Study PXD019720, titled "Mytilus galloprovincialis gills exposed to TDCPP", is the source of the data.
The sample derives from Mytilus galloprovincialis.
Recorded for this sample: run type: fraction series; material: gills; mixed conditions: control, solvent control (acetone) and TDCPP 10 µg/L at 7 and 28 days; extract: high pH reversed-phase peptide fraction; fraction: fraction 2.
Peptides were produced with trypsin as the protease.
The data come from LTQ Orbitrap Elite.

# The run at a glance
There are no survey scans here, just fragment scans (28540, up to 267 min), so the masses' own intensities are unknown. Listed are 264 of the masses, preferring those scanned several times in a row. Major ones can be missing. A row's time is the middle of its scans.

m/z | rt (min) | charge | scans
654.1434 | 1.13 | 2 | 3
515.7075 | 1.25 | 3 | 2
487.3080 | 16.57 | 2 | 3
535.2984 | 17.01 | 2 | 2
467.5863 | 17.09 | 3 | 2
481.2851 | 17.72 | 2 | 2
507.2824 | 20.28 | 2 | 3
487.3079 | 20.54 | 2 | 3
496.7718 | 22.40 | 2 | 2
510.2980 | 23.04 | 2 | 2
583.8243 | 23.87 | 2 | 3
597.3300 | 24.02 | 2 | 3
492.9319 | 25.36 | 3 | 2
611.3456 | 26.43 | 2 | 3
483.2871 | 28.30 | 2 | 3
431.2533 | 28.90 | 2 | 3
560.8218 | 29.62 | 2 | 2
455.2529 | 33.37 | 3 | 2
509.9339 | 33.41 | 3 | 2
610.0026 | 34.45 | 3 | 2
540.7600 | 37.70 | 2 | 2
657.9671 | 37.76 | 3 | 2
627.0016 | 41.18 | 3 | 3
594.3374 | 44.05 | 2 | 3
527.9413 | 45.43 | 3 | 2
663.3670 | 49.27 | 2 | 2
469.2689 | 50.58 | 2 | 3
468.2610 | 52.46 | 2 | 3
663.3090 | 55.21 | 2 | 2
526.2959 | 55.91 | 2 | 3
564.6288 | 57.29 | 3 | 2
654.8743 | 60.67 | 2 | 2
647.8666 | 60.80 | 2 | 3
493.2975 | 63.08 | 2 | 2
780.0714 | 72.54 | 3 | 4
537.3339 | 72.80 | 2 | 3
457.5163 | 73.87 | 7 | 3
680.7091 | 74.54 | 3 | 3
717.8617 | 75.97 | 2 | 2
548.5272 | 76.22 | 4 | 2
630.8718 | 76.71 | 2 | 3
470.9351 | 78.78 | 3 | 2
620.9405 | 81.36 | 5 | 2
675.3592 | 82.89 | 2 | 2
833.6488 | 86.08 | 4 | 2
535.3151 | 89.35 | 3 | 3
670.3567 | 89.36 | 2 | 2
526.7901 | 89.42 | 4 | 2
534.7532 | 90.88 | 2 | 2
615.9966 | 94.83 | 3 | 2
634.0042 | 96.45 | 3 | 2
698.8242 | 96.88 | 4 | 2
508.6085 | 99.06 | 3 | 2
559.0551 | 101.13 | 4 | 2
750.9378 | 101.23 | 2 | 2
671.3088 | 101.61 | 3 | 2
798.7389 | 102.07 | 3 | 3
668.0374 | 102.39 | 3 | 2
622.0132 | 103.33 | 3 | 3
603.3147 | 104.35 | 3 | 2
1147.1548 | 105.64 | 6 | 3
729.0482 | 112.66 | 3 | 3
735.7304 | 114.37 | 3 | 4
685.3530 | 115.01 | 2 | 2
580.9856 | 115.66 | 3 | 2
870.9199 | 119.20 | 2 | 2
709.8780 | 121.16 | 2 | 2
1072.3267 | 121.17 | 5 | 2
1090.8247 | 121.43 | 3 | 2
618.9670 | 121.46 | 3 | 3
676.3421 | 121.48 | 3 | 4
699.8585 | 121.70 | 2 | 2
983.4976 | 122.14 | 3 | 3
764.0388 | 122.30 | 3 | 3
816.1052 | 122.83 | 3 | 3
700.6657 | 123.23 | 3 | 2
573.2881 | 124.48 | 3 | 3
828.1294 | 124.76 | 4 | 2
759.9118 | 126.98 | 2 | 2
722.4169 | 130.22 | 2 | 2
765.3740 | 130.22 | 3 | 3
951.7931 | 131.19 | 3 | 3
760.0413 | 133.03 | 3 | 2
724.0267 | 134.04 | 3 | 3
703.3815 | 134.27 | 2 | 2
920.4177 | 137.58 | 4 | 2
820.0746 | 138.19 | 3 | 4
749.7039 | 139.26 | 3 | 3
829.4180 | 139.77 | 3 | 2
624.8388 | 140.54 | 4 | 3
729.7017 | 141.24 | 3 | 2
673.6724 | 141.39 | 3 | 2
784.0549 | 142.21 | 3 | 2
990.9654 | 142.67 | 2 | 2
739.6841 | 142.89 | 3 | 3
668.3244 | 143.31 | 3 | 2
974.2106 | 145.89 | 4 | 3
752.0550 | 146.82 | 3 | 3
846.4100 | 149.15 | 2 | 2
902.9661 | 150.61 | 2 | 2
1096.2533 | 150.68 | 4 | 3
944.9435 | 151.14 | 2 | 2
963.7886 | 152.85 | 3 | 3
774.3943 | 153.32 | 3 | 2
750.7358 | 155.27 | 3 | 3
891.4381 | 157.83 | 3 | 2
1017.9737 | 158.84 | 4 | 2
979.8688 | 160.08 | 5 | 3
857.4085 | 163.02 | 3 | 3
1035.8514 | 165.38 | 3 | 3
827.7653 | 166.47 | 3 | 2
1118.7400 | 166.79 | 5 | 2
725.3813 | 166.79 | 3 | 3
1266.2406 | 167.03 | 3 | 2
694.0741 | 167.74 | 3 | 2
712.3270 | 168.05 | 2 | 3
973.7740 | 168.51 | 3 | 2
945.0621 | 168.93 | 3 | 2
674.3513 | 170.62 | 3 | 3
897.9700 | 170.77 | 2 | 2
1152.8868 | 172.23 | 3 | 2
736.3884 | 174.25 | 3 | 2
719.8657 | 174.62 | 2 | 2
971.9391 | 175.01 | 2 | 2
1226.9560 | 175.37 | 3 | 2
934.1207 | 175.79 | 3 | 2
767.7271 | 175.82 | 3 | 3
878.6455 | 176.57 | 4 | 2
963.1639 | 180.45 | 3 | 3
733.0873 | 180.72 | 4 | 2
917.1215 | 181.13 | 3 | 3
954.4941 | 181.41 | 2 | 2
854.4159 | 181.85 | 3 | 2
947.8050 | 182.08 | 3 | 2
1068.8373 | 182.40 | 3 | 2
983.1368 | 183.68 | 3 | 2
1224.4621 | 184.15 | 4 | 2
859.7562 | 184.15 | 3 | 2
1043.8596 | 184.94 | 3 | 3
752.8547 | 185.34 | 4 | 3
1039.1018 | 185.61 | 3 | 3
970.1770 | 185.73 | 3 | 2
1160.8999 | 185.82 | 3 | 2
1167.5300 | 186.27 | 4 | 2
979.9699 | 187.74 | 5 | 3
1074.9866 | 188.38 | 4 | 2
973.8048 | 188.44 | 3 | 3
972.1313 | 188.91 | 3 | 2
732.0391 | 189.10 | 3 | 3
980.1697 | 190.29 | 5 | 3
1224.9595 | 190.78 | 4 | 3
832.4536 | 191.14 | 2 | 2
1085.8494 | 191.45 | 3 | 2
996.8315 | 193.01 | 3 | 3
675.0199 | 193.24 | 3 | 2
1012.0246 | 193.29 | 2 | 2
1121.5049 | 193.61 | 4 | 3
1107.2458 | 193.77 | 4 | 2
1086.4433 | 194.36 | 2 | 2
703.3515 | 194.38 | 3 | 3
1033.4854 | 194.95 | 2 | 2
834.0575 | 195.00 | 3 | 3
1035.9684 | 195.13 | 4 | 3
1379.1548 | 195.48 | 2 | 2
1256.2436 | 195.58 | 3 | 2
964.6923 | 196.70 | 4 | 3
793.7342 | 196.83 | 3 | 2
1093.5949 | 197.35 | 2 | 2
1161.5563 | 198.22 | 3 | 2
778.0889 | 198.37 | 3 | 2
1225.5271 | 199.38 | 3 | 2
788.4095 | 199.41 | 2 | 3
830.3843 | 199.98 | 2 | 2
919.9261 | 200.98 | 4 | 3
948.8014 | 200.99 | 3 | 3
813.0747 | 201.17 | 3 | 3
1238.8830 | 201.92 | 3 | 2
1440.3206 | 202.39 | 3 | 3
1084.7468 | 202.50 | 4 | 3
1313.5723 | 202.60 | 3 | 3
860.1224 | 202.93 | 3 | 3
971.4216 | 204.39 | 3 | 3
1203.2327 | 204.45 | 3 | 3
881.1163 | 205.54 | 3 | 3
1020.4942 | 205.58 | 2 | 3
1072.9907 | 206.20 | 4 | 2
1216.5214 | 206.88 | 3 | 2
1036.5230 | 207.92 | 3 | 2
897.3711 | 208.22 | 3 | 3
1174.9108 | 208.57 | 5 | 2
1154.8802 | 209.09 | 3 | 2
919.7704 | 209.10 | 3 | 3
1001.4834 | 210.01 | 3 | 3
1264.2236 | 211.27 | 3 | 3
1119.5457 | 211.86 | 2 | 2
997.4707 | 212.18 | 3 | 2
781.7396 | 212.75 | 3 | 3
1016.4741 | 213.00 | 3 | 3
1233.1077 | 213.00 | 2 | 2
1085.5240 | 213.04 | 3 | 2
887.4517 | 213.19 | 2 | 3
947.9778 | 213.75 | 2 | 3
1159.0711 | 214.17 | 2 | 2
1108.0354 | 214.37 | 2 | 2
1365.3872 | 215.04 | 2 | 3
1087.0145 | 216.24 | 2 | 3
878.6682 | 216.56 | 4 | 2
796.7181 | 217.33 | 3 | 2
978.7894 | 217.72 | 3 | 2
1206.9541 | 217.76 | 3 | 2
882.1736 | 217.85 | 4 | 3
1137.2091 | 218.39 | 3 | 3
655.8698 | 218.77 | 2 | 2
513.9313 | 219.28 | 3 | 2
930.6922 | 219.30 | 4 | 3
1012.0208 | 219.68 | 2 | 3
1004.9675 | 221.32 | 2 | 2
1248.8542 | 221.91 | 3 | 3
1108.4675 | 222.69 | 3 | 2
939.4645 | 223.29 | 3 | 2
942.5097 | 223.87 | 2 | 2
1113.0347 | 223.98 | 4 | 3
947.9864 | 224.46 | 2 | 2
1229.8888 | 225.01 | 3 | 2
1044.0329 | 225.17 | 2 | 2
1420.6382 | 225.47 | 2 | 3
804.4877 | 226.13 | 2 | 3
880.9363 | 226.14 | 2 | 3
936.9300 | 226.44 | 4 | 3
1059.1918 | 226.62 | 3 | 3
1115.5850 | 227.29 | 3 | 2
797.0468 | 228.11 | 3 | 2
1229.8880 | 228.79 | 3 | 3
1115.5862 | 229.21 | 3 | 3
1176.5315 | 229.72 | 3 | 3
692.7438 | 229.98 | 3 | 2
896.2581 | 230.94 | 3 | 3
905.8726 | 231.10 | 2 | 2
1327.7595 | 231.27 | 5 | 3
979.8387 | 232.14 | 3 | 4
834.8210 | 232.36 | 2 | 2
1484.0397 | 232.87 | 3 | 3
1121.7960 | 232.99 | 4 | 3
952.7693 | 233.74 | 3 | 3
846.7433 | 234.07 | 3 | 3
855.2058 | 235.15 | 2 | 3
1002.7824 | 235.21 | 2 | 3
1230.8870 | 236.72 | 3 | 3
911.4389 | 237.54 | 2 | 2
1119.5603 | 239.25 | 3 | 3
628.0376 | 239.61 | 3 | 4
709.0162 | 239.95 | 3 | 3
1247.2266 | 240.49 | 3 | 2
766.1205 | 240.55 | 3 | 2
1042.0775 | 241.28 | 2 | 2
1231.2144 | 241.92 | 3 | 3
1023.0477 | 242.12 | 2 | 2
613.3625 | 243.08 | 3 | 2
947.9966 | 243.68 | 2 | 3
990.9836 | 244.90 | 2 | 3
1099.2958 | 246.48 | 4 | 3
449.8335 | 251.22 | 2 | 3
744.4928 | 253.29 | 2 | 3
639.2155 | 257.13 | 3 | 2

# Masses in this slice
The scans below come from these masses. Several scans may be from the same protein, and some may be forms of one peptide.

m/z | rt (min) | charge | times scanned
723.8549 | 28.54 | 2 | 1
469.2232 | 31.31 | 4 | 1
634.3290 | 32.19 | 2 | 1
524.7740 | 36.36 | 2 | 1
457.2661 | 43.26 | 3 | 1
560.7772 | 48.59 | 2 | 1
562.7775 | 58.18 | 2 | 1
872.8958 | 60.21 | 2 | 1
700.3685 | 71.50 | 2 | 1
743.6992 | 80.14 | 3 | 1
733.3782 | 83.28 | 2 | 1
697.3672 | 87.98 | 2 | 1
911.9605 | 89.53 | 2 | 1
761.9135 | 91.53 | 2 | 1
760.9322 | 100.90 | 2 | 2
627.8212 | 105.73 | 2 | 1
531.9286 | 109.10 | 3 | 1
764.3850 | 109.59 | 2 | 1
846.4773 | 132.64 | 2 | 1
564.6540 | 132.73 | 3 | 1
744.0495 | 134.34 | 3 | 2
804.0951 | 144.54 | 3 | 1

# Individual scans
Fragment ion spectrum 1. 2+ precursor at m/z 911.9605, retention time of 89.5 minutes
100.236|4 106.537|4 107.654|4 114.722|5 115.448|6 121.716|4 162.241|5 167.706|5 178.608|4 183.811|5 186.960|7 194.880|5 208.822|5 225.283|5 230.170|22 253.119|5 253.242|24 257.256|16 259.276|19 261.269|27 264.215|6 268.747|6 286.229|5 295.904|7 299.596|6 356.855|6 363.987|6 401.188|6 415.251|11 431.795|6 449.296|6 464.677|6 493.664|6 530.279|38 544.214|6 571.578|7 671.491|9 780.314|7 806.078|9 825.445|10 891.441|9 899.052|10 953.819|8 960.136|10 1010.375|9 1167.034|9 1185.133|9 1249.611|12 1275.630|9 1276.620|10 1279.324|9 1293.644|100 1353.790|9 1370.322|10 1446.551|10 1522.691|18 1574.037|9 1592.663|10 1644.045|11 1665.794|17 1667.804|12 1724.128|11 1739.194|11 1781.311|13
Suggested sequence: (tmt)-ANDPYTVNTNESLR - very likely
Peak labels: 1293.644 y11; 415.251 b2 +(tmt)-AN; 530.279 b3 +D; 891.441 b6 +PYT; 1275.630 y11-H2O; 1276.620 y11-NH3; 230.170 whole tag

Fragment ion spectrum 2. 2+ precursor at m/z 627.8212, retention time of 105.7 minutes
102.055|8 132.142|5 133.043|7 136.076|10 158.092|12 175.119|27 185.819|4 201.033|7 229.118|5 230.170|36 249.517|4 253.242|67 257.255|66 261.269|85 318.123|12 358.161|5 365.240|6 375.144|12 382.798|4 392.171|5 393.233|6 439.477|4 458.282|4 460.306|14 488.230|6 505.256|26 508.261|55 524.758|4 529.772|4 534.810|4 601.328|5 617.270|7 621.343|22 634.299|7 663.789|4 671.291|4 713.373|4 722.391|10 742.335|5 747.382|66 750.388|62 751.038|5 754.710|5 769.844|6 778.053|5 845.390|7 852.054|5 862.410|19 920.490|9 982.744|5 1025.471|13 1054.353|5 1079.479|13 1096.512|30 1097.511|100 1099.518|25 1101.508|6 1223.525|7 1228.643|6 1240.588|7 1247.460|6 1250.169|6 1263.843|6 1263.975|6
Suggested sequence: (tmt)-YDIEIGC(cam)R - near certain
Peak labels: 175.119 y1 +R; 392.171 y3 +GC(cam); 505.256 y4 +I; 634.299 y5 +E; 747.382 y6 +I; 862.410 y7 +D; 393.233 b1 +(tmt)-Y; 508.261 b2 +D; 621.343 b3 +I; 750.388 b4 +E; 920.490 b6 +IG; 158.092 y1-NH3; 318.123 y2-NH3; 375.144 y3-NH3; 488.230 y4-NH3; 617.270 y5-NH3; 845.390 y7-NH3; 365.240 a1; 722.391 a4; 358.161 int. DIE; 102.055 Imm-E; 133.043 Imm-C(cam); 136.076 Imm-Y; 230.170 whole tag

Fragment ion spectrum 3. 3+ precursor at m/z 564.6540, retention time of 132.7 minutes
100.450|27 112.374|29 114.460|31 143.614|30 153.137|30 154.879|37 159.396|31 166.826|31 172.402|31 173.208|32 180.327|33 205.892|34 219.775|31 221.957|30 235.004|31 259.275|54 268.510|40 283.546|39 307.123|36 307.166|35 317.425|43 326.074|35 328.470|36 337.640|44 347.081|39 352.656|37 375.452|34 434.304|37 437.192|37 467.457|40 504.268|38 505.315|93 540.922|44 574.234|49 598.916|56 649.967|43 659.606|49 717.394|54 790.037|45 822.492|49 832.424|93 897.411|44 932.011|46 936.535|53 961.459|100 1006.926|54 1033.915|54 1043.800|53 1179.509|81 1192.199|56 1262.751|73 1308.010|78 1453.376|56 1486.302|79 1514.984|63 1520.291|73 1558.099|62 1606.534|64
Suggested sequence: (tmt)-ESGLTDELIEK(tmt) - very likely
Peak labels: 505.315 y2 +EK(tmt); 717.394 b5; 832.424 b6 +D; 961.459 b7 +E

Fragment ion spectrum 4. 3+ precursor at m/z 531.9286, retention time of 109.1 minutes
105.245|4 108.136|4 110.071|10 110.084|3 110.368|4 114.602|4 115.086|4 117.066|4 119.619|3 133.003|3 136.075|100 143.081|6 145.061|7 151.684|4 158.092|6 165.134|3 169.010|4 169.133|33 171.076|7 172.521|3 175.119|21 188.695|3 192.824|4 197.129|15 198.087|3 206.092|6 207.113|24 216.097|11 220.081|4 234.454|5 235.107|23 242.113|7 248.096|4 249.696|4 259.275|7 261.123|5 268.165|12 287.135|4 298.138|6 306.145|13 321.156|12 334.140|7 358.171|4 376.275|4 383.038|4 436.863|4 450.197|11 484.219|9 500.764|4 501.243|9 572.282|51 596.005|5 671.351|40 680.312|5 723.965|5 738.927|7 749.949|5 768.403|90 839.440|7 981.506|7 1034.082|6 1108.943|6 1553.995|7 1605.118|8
Suggested sequence: SGAYAYAAAPVAYYR - near certain
Peak labels: 175.119 y1 +R; 501.243 y3 +YY; 572.282 y4 +A; 671.351 y5 +V; 768.403 y6 +P; 839.440 y7 +A; 981.506 y9 +AA; 145.061 b2 +SG; 216.097 b3 +A; 450.197 b5 +YA; 158.092 y1-NH3; 321.156 y2-NH3; 484.219 y3-NH3; 198.087 b3-H2O; 117.066 a2; 115.086 int. AA-CO; 143.081 int. AA; 169.133 int. PV-CO; 197.129 int. PV; 207.113 int. AY-CO; 235.107 int. AY; 268.165 int. APV; 306.145 int. AYA; 136.075 Imm-Y

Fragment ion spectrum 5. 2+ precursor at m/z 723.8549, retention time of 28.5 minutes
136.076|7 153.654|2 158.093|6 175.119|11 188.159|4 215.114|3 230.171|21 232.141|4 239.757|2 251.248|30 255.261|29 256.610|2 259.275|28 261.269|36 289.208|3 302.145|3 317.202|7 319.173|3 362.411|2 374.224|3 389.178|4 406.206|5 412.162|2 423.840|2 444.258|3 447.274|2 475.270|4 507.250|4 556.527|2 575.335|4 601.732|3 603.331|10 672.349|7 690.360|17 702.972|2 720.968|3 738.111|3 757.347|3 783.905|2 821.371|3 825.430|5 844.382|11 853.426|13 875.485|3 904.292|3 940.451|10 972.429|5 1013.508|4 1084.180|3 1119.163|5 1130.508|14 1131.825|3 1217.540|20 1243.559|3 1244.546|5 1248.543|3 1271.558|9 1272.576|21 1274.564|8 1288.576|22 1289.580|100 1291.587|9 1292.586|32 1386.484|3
Suggested sequence: (tmt)-SGTQSYSTSSGR - near certain
Peak labels: 175.119 y1 +R; 232.141 y2 +G; 319.173 y3 +S; 406.206 y4 +S; 507.250 y5 +T; 757.347 y7 +YS; 844.382 y8 +S; 972.429 y9 +Q; 1130.508 y11 +GT; 317.202 b1 +(tmt)-S; 374.224 b2 +G; 475.270 b3 +T; 603.331 b4 +Q; 690.360 b5 +S; 853.426 b6 +Y; 940.451 b7 +S; 1272.576 b11; 158.093 y1-NH3; 215.114 y2-NH3; 302.145 y3-NH3; 389.178 y4-NH3; 672.349 b5-H2O; 289.208 a1; 447.274 a3; 575.335 a4; 825.430 a6; 136.076 Imm-Y; 230.171 whole tag

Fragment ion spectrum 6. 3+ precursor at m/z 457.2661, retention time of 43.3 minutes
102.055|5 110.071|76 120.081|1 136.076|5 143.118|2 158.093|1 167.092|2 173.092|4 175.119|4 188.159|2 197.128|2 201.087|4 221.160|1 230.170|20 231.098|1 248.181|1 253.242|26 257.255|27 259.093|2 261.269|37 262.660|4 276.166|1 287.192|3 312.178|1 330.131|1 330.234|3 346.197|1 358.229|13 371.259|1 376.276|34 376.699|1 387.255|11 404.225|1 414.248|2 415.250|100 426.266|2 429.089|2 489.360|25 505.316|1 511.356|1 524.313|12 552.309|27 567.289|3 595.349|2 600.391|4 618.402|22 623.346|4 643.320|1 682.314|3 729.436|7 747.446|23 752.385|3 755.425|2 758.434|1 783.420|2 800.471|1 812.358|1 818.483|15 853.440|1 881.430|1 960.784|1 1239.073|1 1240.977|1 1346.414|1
Suggested sequence: (tmt)-GAGHAEELK(tmt) - near certain
Peak labels: 376.276 y1 +K(tmt); 489.360 y2 +L; 618.402 y3 +E; 747.446 y4 +E; 818.483 y5 +A; 287.192 b1 +(tmt)-G; 358.229 b2 +A; 415.250 b3 +G; 552.309 b4 +H; 623.346 b5 +A; 312.178 b5++; 752.385 b6 +E; 376.699 b6++; 881.430 b7 +E; 600.391 y3-H2O; 729.436 y4-H2O; 800.471 y5-H2O; 330.234 a2; 387.255 a3; 524.313 a4; 595.349 a5; 853.440 a7; 173.092 int. AE-CO; 201.087 int. AE; 231.098 int. EE-CO; 259.093 int. EE; 330.131 int. AEE; 102.055 Imm-E; 110.071 Imm-H; 230.170 whole tag

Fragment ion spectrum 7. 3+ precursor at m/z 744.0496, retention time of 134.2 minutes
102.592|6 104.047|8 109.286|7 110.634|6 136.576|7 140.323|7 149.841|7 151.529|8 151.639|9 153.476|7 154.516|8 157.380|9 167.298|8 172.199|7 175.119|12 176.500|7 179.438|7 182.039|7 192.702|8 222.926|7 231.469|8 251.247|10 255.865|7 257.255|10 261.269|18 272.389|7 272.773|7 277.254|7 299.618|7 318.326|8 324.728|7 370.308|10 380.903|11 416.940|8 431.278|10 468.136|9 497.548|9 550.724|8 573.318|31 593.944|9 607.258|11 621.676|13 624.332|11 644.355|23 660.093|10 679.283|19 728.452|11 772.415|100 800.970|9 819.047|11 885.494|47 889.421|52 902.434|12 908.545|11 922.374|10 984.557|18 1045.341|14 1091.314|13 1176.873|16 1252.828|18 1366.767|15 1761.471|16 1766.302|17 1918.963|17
Suggested sequence: (tmt)-QSQAQIVIDEPLMGSNDR - very likely
Peak labels: 175.119 y1 +R; 679.283 y6; 889.421 y8 +PL; 573.318 b3 +(tmt)-QSQ; 644.355 b4 +A; 772.415 b5 +Q; 885.494 b6 +I; 984.557 b7 +V

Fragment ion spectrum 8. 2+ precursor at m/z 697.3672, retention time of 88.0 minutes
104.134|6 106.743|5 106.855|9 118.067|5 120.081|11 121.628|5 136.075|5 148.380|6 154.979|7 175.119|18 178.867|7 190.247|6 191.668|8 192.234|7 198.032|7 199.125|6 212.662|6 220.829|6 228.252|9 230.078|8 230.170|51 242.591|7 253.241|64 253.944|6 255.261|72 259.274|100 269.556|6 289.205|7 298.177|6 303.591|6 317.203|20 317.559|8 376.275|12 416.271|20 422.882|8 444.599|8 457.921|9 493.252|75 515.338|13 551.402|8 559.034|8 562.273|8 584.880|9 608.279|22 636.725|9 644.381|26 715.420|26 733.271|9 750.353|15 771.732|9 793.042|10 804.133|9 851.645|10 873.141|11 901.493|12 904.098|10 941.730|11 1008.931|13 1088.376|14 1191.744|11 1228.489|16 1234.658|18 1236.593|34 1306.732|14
Suggested sequence: (tmt)-SVVEAAN(deam)NFGR - near certain
Peak labels: 175.119 y1 +R; 493.252 y4 +NFG; 608.279 y5 +N(deam); 750.353 y7 +AA; 317.203 b1 +(tmt)-S; 416.271 b2 +V; 515.338 b3 +V; 644.381 b4 +E; 715.420 b5 +A; 289.205 a1; 120.081 Imm-F; 230.170 whole tag

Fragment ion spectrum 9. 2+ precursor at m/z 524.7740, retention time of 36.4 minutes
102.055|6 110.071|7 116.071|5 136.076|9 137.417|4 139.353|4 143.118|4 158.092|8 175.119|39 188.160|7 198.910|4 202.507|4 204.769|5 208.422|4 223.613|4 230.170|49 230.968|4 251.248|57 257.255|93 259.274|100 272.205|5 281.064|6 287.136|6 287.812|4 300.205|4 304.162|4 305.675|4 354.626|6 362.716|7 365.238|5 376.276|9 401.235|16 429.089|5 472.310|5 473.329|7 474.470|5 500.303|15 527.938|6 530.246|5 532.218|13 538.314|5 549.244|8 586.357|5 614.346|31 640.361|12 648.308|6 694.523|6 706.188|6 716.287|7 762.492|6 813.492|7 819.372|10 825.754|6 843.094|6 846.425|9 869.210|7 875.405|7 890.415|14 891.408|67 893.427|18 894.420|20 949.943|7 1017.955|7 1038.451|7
Suggested sequence: (tmt)-GNVNMER - very likely
Peak labels: 175.119 y1 +R; 304.162 y2 +E; 549.244 y4 +NM; 648.308 y5 +V; 401.235 b2 +(tmt)-GN; 500.303 b3 +V; 614.346 b4 +N; 158.092 y1-NH3; 287.136 y2-NH3; 532.218 y4-NH3; 472.310 a3; 102.055 Imm-E; 230.170 whole tag

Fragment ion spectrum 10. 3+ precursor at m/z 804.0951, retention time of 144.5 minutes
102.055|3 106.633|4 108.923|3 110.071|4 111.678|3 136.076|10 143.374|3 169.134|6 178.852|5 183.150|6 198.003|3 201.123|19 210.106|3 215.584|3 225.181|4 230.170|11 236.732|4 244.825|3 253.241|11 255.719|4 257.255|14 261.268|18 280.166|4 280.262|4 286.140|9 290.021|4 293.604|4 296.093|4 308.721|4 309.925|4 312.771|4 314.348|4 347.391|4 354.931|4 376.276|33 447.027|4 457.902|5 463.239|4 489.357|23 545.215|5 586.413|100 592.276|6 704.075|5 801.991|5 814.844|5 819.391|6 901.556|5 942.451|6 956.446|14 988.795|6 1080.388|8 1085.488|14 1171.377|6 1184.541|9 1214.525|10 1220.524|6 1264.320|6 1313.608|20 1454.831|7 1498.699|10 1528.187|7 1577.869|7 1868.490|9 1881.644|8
Suggested sequence: VEGYEQLHLDEPVTDVPLK(tmt) - near certain
Peak labels: 376.276 y1 +K(tmt); 489.357 y2 +L; 586.413 y3 +P; 901.556 y6 +TDV; 1454.831 y11; 286.140 b3 +VEG; 819.391 b7; 956.446 b8 +H; 1313.608 b11 +LDE; 201.123 a2; 102.055 Imm-E; 110.071 Imm-H; 136.076 Imm-Y; 230.170 whole tag

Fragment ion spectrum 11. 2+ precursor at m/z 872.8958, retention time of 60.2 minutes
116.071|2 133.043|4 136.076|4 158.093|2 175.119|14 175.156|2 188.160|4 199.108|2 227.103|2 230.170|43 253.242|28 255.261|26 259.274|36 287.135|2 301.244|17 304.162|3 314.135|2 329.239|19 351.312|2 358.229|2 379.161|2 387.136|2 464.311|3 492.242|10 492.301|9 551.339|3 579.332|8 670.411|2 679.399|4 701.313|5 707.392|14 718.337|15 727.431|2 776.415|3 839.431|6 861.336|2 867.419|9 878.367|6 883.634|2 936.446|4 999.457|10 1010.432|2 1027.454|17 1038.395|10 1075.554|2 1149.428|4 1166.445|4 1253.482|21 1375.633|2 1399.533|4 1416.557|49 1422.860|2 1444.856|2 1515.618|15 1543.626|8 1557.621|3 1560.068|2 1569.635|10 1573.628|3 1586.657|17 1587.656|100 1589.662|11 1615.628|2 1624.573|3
Suggested sequence: (tmt)-VYSQC(cam)C(cam)PESTER - near certain
Peak labels: 175.119 y1 +R; 304.162 y2 +E; 492.242 y4 +ST; 718.337 y6 +PE; 878.367 y7 +C(cam); 1038.395 y8 +C(cam); 1166.445 y9 +Q; 1253.482 y10 +S; 1416.557 y11 +Y; 329.239 b1 +(tmt)-V; 492.301 b2 +Y; 579.332 b3 +S; 707.392 b4 +Q; 867.419 b5 +C(cam); 1027.454 b6 +C(cam); 158.093 y1-NH3; 287.135 y2-NH3; 701.313 y6-NH3; 861.336 y7-NH3; 1149.428 y9-NH3; 1399.533 y11-NH3; 1010.432 b6-NH3; 301.244 a1; 464.311 a2; 551.339 a3; 679.399 a4; 839.431 a5; 999.457 a6; 199.108 int. PE-CO; 227.103 int. PE; 314.135 int. PES; 379.161 int. YSQ; 387.136 int. C(cam)PE; 133.043 Imm-C(cam); 136.076 Imm-Y; 230.170 whole tag

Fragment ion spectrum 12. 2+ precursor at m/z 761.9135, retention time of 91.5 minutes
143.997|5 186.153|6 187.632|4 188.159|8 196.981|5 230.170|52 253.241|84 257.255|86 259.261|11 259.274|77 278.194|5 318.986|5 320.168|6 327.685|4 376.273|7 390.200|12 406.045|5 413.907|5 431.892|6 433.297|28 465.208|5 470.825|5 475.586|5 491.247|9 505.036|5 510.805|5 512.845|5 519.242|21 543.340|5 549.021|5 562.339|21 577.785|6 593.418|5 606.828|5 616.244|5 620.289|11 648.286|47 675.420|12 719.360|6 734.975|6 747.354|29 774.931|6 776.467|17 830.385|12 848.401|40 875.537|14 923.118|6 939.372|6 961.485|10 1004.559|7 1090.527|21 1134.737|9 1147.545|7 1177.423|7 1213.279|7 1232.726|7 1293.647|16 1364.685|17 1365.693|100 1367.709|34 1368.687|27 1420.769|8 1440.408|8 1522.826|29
Suggested sequence: (tmt)-C(cam)EEVTIEGK(tmt) - near certain
Peak labels: 376.273 y1 +K(tmt); 433.297 y2 +G; 562.339 y3 +E; 675.420 y4 +I; 776.467 y5 +T; 875.537 y6 +V; 390.200 b1 +(tmt)-C(cam); 519.242 b2 +E; 648.286 b3 +E; 747.354 b4 +V; 848.401 b5 +T; 961.485 b6 +I; 1090.527 b7 +E; 1147.545 b8 +G; 830.385 b5-H2O; 491.247 a2; 620.289 a3; 719.360 a4; 230.170 whole tag

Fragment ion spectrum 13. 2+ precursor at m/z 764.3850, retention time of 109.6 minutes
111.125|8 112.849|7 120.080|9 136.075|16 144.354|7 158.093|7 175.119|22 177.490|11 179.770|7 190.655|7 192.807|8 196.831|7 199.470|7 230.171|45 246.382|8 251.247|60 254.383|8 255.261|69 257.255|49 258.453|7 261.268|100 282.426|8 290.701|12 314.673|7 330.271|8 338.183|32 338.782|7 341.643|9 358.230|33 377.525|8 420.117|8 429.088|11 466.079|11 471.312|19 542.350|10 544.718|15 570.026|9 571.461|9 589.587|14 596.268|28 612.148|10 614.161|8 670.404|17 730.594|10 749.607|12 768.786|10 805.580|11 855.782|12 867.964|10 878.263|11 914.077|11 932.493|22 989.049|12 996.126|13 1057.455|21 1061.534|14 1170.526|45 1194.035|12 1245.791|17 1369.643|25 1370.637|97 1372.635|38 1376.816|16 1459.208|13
Suggested sequence: (tmt)-QLAQFDEEYR - near certain
Peak labels: 175.119 y1 +R; 338.183 y2 +Y; 596.268 y4 +EE; 1057.455 y8; 1170.526 y9 +L; 358.230 b1 +(tmt)-Q; 471.312 b2 +L; 542.350 b3 +A; 670.404 b4 +Q; 932.493 b6 +FD; 1061.534 b7 +E; 158.093 y1-NH3; 120.080 Imm-F; 136.075 Imm-Y; 230.171 whole tag

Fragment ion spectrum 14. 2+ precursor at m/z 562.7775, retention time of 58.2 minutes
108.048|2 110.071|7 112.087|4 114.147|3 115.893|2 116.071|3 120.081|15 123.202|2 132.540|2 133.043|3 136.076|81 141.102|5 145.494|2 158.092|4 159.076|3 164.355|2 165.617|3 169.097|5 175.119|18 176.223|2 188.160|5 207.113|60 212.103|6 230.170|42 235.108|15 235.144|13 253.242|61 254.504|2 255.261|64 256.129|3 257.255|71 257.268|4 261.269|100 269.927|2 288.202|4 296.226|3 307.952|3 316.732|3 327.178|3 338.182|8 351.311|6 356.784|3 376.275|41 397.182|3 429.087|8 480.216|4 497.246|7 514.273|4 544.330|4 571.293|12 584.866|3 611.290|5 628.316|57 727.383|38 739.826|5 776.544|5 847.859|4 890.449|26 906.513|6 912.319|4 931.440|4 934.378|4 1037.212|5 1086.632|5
Suggested sequence: SFYVGGPNQR - near certain
Peak labels: 175.119 y1 +R; 514.273 y4 +PNQ; 571.293 y5 +G; 628.316 y6 +G; 727.383 y7 +V; 890.449 y8 +Y; 235.108 b2 +SF; 158.092 y1-NH3; 207.113 a2; 212.103 int. GGP; 397.182 int. GPNQ; 112.087 Imm-R-NH3; 120.081 Imm-F; 136.076 Imm-Y

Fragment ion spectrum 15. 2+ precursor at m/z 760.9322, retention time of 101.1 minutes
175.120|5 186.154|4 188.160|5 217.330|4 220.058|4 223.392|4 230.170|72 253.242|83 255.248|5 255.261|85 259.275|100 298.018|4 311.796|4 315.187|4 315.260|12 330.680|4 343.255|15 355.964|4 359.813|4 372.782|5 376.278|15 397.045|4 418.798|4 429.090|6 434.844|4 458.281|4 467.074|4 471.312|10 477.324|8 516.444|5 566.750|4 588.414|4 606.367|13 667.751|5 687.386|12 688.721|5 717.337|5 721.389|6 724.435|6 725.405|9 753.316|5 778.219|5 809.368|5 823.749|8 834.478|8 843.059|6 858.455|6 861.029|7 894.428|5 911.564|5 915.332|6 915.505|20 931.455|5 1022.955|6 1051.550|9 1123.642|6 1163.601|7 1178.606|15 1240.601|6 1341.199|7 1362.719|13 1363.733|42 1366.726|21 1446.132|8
Suggested sequence: (tmt)-IQSELDETK(tmt) - near certain
Peak labels: 376.278 y1 +K(tmt); 477.324 y2 +T; 606.367 y3 +E; 721.389 y4 +D; 834.478 y5 +L; 1178.606 y8 +QSE; 343.255 b1 +(tmt)-I; 471.312 b2 +Q; 687.386 b4 +SE; 915.505 b6 +LD; 315.260 a1; 230.170 whole tag

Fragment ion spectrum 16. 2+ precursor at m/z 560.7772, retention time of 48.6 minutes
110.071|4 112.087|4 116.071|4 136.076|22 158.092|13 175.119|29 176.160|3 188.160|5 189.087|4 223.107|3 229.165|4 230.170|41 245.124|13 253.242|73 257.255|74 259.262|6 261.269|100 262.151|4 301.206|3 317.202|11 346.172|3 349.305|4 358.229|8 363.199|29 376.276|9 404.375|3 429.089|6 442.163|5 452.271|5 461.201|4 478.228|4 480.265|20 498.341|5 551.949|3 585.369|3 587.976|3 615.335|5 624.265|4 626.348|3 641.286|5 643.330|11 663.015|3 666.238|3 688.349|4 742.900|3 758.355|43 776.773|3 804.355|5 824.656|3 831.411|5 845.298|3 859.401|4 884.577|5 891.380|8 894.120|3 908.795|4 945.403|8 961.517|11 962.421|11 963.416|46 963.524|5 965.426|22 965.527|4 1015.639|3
Suggested sequence: (tmt)-SYYDTSR - near certain
Peak labels: 175.119 y1 +R; 262.151 y2 +S; 363.199 y3 +T; 478.228 y4 +D; 641.286 y5 +Y; 804.355 y6 +Y; 317.202 b1 +(tmt)-S; 480.265 b2 +Y; 643.330 b3 +Y; 758.355 b4 +D; 859.401 b5 +T; 158.092 y1-NH3; 245.124 y2-NH3; 346.172 y3-NH3; 461.201 y4-NH3; 624.265 y5-NH3; 452.271 a2; 615.335 a3; 831.411 a5; 442.163 int. YYD; 112.087 Imm-R-NH3; 136.076 Imm-Y; 230.170 whole tag

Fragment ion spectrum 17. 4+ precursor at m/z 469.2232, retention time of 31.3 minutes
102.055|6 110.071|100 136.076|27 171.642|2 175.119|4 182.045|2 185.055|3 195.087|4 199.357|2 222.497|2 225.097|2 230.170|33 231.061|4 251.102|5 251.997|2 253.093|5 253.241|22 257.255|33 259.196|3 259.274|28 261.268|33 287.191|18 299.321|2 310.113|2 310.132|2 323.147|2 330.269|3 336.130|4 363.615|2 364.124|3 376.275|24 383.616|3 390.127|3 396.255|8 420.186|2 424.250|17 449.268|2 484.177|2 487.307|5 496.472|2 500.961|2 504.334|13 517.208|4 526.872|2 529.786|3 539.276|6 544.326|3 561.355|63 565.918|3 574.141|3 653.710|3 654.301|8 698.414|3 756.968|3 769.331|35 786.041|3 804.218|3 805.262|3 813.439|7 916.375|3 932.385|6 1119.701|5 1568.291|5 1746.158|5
Suggested sequence: (tmt)-GHDDDYEDHGQK(tmt) - near certain
Peak labels: 376.275 y1 +K(tmt); 504.334 y2 +Q; 561.355 y3 +G; 698.414 y4 +H; 813.439 y5 +D; 287.191 b1 +(tmt)-G; 424.250 b2 +H; 539.276 b3 +D; 654.301 b4 +D; 769.331 b5 +D; 932.385 b6 +Y; 487.307 y2-NH3; 544.326 y3-NH3; 259.196 a1; 396.255 a2; 195.087 int. HG; 225.097 int. HD-CO; 231.061 int. DD; 253.093 int. HD; 310.113 int. DHG; 323.147 int. HGQ; 102.055 Imm-E; 110.071 Imm-H; 136.076 Imm-Y; 230.170 whole tag

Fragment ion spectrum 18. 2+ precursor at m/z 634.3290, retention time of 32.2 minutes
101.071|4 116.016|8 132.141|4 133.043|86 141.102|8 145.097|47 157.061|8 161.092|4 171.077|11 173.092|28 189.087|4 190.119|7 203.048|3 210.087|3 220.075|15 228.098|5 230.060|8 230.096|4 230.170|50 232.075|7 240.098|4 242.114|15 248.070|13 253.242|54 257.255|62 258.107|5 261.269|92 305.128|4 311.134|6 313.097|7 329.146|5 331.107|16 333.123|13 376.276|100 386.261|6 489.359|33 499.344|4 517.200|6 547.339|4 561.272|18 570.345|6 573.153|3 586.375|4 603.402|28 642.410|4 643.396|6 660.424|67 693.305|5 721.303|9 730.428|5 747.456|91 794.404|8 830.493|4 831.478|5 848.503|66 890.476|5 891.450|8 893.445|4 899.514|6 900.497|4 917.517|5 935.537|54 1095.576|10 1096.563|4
Suggested sequence: TAC(cam)STSGNIK(tmt) - near certain
Peak labels: 376.276 y1 +K(tmt); 489.359 y2 +I; 603.402 y3 +N; 660.424 y4 +G; 747.456 y5 +S; 848.503 y6 +T; 935.537 y7 +S; 1095.576 y8 +C(cam); 173.092 b2 +TA; 333.123 b3 +C(cam); 586.375 y3-NH3; 642.410 y4-H2O; 643.396 y4-NH3; 730.428 y5-NH3; 830.493 y6-H2O; 831.478 y6-NH3; 917.517 y7-H2O; 145.097 a2; 305.128 a3; 161.092 int. ST-CO; 171.077 int. ST-H2O; 189.087 int. ST; 220.075 int. C(cam)S-CO; 230.060 int. C(cam)S-H2O; 232.075 int. AC(cam); 248.070 int. C(cam)S; 133.043 Imm-C(cam); 230.170 whole tag

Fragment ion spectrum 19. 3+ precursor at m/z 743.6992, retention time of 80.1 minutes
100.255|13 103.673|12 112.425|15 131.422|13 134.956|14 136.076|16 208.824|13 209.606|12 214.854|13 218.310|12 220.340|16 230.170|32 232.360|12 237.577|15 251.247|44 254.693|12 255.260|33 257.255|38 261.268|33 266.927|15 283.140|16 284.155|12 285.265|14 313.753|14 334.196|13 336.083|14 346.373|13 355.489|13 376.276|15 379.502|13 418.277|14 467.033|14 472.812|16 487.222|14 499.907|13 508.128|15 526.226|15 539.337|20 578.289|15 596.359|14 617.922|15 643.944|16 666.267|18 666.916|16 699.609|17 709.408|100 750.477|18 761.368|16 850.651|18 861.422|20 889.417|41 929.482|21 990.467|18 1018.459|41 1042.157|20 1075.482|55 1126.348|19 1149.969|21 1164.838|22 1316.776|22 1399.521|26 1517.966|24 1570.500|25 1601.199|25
Suggested sequence: (tmt)-GDQGSSGAEGPQGYP(ox)GYK(tmt) - very likely
Peak labels: 376.276 y1 +K(tmt); 539.337 y2 +Y; 596.359 y3 +G; 709.408 y4 +P(ox); 929.482 y6 +GY; 761.368 b6; 889.417 b8 +GA; 1018.459 b9 +E; 1075.482 b10 +G; 861.422 a8; 990.467 a9; 283.140 int. GPQ; 136.076 Imm-Y; 230.170 whole tag

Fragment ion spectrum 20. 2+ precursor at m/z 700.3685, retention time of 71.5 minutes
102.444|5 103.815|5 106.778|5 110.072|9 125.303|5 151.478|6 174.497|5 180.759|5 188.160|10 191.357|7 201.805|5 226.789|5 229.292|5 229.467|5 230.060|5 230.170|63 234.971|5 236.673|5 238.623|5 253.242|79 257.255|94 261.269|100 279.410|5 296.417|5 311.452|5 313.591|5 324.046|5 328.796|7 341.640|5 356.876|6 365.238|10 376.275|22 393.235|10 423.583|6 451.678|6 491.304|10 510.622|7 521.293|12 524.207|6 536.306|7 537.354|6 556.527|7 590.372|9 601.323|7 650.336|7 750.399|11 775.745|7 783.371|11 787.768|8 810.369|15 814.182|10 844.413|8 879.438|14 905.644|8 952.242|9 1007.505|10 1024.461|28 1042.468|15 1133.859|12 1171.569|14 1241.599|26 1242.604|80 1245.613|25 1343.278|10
Suggested sequence: (tmt)-YQEC(cam)VDK(tmt) - near certain
Peak labels: 376.275 y1 +K(tmt); 491.304 y2 +D; 590.372 y3 +V; 750.399 y4 +C(cam); 879.438 y5 +E; 1007.505 y6 +Q; 393.235 b1 +(tmt)-Y; 521.293 b2 +Q; 650.336 b3 +E; 810.369 b4 +C(cam); 1024.461 b6 +VD; 365.238 a1; 230.170 whole tag

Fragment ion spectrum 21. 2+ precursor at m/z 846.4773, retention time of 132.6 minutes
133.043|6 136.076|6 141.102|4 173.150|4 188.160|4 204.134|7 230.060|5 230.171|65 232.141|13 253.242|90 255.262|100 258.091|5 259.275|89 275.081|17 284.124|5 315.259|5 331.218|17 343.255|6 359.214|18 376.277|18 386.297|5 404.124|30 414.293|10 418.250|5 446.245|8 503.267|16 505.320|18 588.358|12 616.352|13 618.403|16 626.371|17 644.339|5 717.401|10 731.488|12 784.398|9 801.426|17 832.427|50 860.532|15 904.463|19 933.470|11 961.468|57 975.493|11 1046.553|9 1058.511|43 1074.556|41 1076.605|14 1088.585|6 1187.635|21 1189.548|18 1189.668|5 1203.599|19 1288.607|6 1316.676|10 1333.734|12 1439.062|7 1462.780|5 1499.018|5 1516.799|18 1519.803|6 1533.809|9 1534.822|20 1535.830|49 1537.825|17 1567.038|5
Same neutral mass as scan 3, at another charge and at about the same time. Shared peaks include that scan's b5, b6, b7 and y2.
Suggested sequence: (tmt)-ESGLTDELIEK(tmt) - near certain
Peak labels: 376.277 y1 +K(tmt); 505.320 y2 +E; 618.403 y3 +I; 731.488 y4 +L; 860.532 y5 +E; 1076.605 y7 +TD; 1333.734 y10 +SGL; 359.214 b1 +(tmt)-E; 446.245 b2 +S; 503.267 b3 +G; 616.352 b4 +L; 717.401 b5 +T; 832.427 b6 +D; 961.468 b7 +E; 1074.556 b8 +L; 1187.635 b9 +I; 1316.676 b10 +E; 331.218 a1; 418.250 a2; 588.358 a4; 933.470 a7; 1046.553 a8; 230.171 whole tag

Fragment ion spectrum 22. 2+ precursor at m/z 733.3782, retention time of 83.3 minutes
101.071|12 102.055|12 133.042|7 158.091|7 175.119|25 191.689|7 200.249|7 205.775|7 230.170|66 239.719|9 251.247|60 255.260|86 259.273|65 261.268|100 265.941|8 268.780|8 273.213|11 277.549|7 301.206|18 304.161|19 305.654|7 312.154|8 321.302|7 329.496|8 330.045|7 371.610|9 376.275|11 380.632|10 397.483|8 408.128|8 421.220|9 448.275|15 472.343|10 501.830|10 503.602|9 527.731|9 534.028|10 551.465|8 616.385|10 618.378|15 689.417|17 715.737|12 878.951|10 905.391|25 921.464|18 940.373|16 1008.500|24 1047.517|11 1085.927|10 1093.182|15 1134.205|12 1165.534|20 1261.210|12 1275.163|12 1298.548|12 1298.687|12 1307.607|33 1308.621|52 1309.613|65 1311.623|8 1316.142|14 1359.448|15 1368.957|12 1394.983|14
Suggested sequence: (tmt)-AFIGAQESEER - very likely
Peak labels: 175.119 y1 +R; 304.161 y2 +E; 905.391 y8; 1165.534 y10 +FI; 301.206 b1 +(tmt)-A; 448.275 b2 +F; 618.378 b4 +IG; 689.417 b5 +A; 158.091 y1-NH3; 273.213 a1; 101.071 Imm-Q; 102.055 Imm-E; 230.170 whole tag

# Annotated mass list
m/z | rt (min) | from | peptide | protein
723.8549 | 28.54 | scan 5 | (tmt)-SGTQSYSTSSGR | RRM domain-containing protein (A0A8B6H7K9)
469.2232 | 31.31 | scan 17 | (tmt)-GHDDDYEDHGQK(tmt) | Heterogeneous nuclear ribonucleoprotein K (A0A8B6C7D8)
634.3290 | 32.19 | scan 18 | TAC(cam)STSGNIK(tmt) | Link domain-containing protein (A0A8B6BRW7)
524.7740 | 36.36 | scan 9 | (tmt)-GNVNMER | Neurexin (A0A8B6DK71)
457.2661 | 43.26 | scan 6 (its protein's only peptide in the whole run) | (tmt)-GAGHAEELK(tmt) | Carboxylic ester hydrolase (A0A8B6FDR5) (rests on one peptide)
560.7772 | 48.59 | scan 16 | (tmt)-SYYDTSR | Uncharacterized protein (A0A8B6CEW4)
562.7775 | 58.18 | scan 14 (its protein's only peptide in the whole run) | SFYVGGPNQR | 3-hydroxyanthranilate 3,4-dioxygenase (A0A8B6H4A0) (rests on one peptide)
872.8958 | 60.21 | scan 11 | (tmt)-VYSQC(cam)C(cam)PESTER | Heterogeneous nuclear ribonucleoprotein K (A0A8B6C7D8)
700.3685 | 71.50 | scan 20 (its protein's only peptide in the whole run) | (tmt)-YQEC(cam)VDK(tmt) | DnaJ homolog subfamily C member 3 (A0A8B6BPW4) (rests on one peptide)
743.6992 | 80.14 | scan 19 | (tmt)-GDQGSSGAEGPQGYP(ox)GYK(tmt) | Collagen, type IV, alpha (A0A8B6EZ83)
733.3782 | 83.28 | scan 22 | (tmt)-AFIGAQESEER | Cilia- and flagella-associated protein 58 central coiled coil domain-containing protein (A0A8B6DMR2)
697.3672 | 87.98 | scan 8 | (tmt)-SVVEAAN(deam)NFGR | NAD(P) transhydrogenase, mitochondrial (A0A8B6HSX3)
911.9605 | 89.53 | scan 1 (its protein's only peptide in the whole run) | (tmt)-ANDPYTVNTNESLR | Uncharacterized protein (A0A8B6H5N1) (rests on one peptide)
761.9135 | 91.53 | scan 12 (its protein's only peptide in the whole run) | (tmt)-C(cam)EEVTIEGK(tmt) | LDLR chaperone MESD (A0A8B6DAX4) (rests on one peptide)
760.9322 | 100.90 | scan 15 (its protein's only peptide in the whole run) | (tmt)-IQSELDETK(tmt) | Synaptobrevin homolog YKT6 (A0A8B6HCS6) (rests on one peptide)
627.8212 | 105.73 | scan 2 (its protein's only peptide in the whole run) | (tmt)-YDIEIGC(cam)R | Shootin-1 (A0A8B6HQX5) (rests on one peptide)
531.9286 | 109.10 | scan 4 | SGAYAYAAAPVAYYR | Collagen, type IV, alpha (A0A8B6EZ83)
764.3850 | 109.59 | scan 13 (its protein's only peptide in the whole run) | (tmt)-QLAQFDEEYR | Uncharacterized protein (A0A8B6CVJ5) (rests on one peptide)
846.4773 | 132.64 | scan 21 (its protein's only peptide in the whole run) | (tmt)-ESGLTDELIEK(tmt) | Uncharacterized protein (A0A8B6BGR1) (rests on one peptide)
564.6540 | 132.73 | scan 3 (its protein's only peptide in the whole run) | (tmt)-ESGLTDELIEK(tmt) | Uncharacterized protein (A0A8B6BGR1) (rests on one peptide)
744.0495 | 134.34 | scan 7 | (tmt)-QSQAQIVIDEPLMGSNDR | Heterogeneous nuclear ribonucleoprotein K (A0A8B6C7D8)
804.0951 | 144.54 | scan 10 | VEGYEQLHLDEPVTDVPLK(tmt) | Link domain-containing protein (A0A8B6BRW7)

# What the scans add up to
- Scans 4 and 19: 2 peptides of Collagen, type IV, alpha (MGAL_10B056450, A0A8B6EZ83). These scans cover residues 66-80 and 96-113 of its 292 residues.
- Scans 7, 11 and 17: 3 peptides of Heterogeneous nuclear ribonucleoprotein K (MGAL_10B008791, A0A8B6C7D8). These scans cover residues 13-24, 147-158 and 445-462 of its 491 residues.
- Scans 10 and 18: 2 peptides of Link domain-containing protein (MGAL_10B058414, A0A8B6BRW7). These scans cover residues 904-922 and 1059-1068 of its 1078 residues.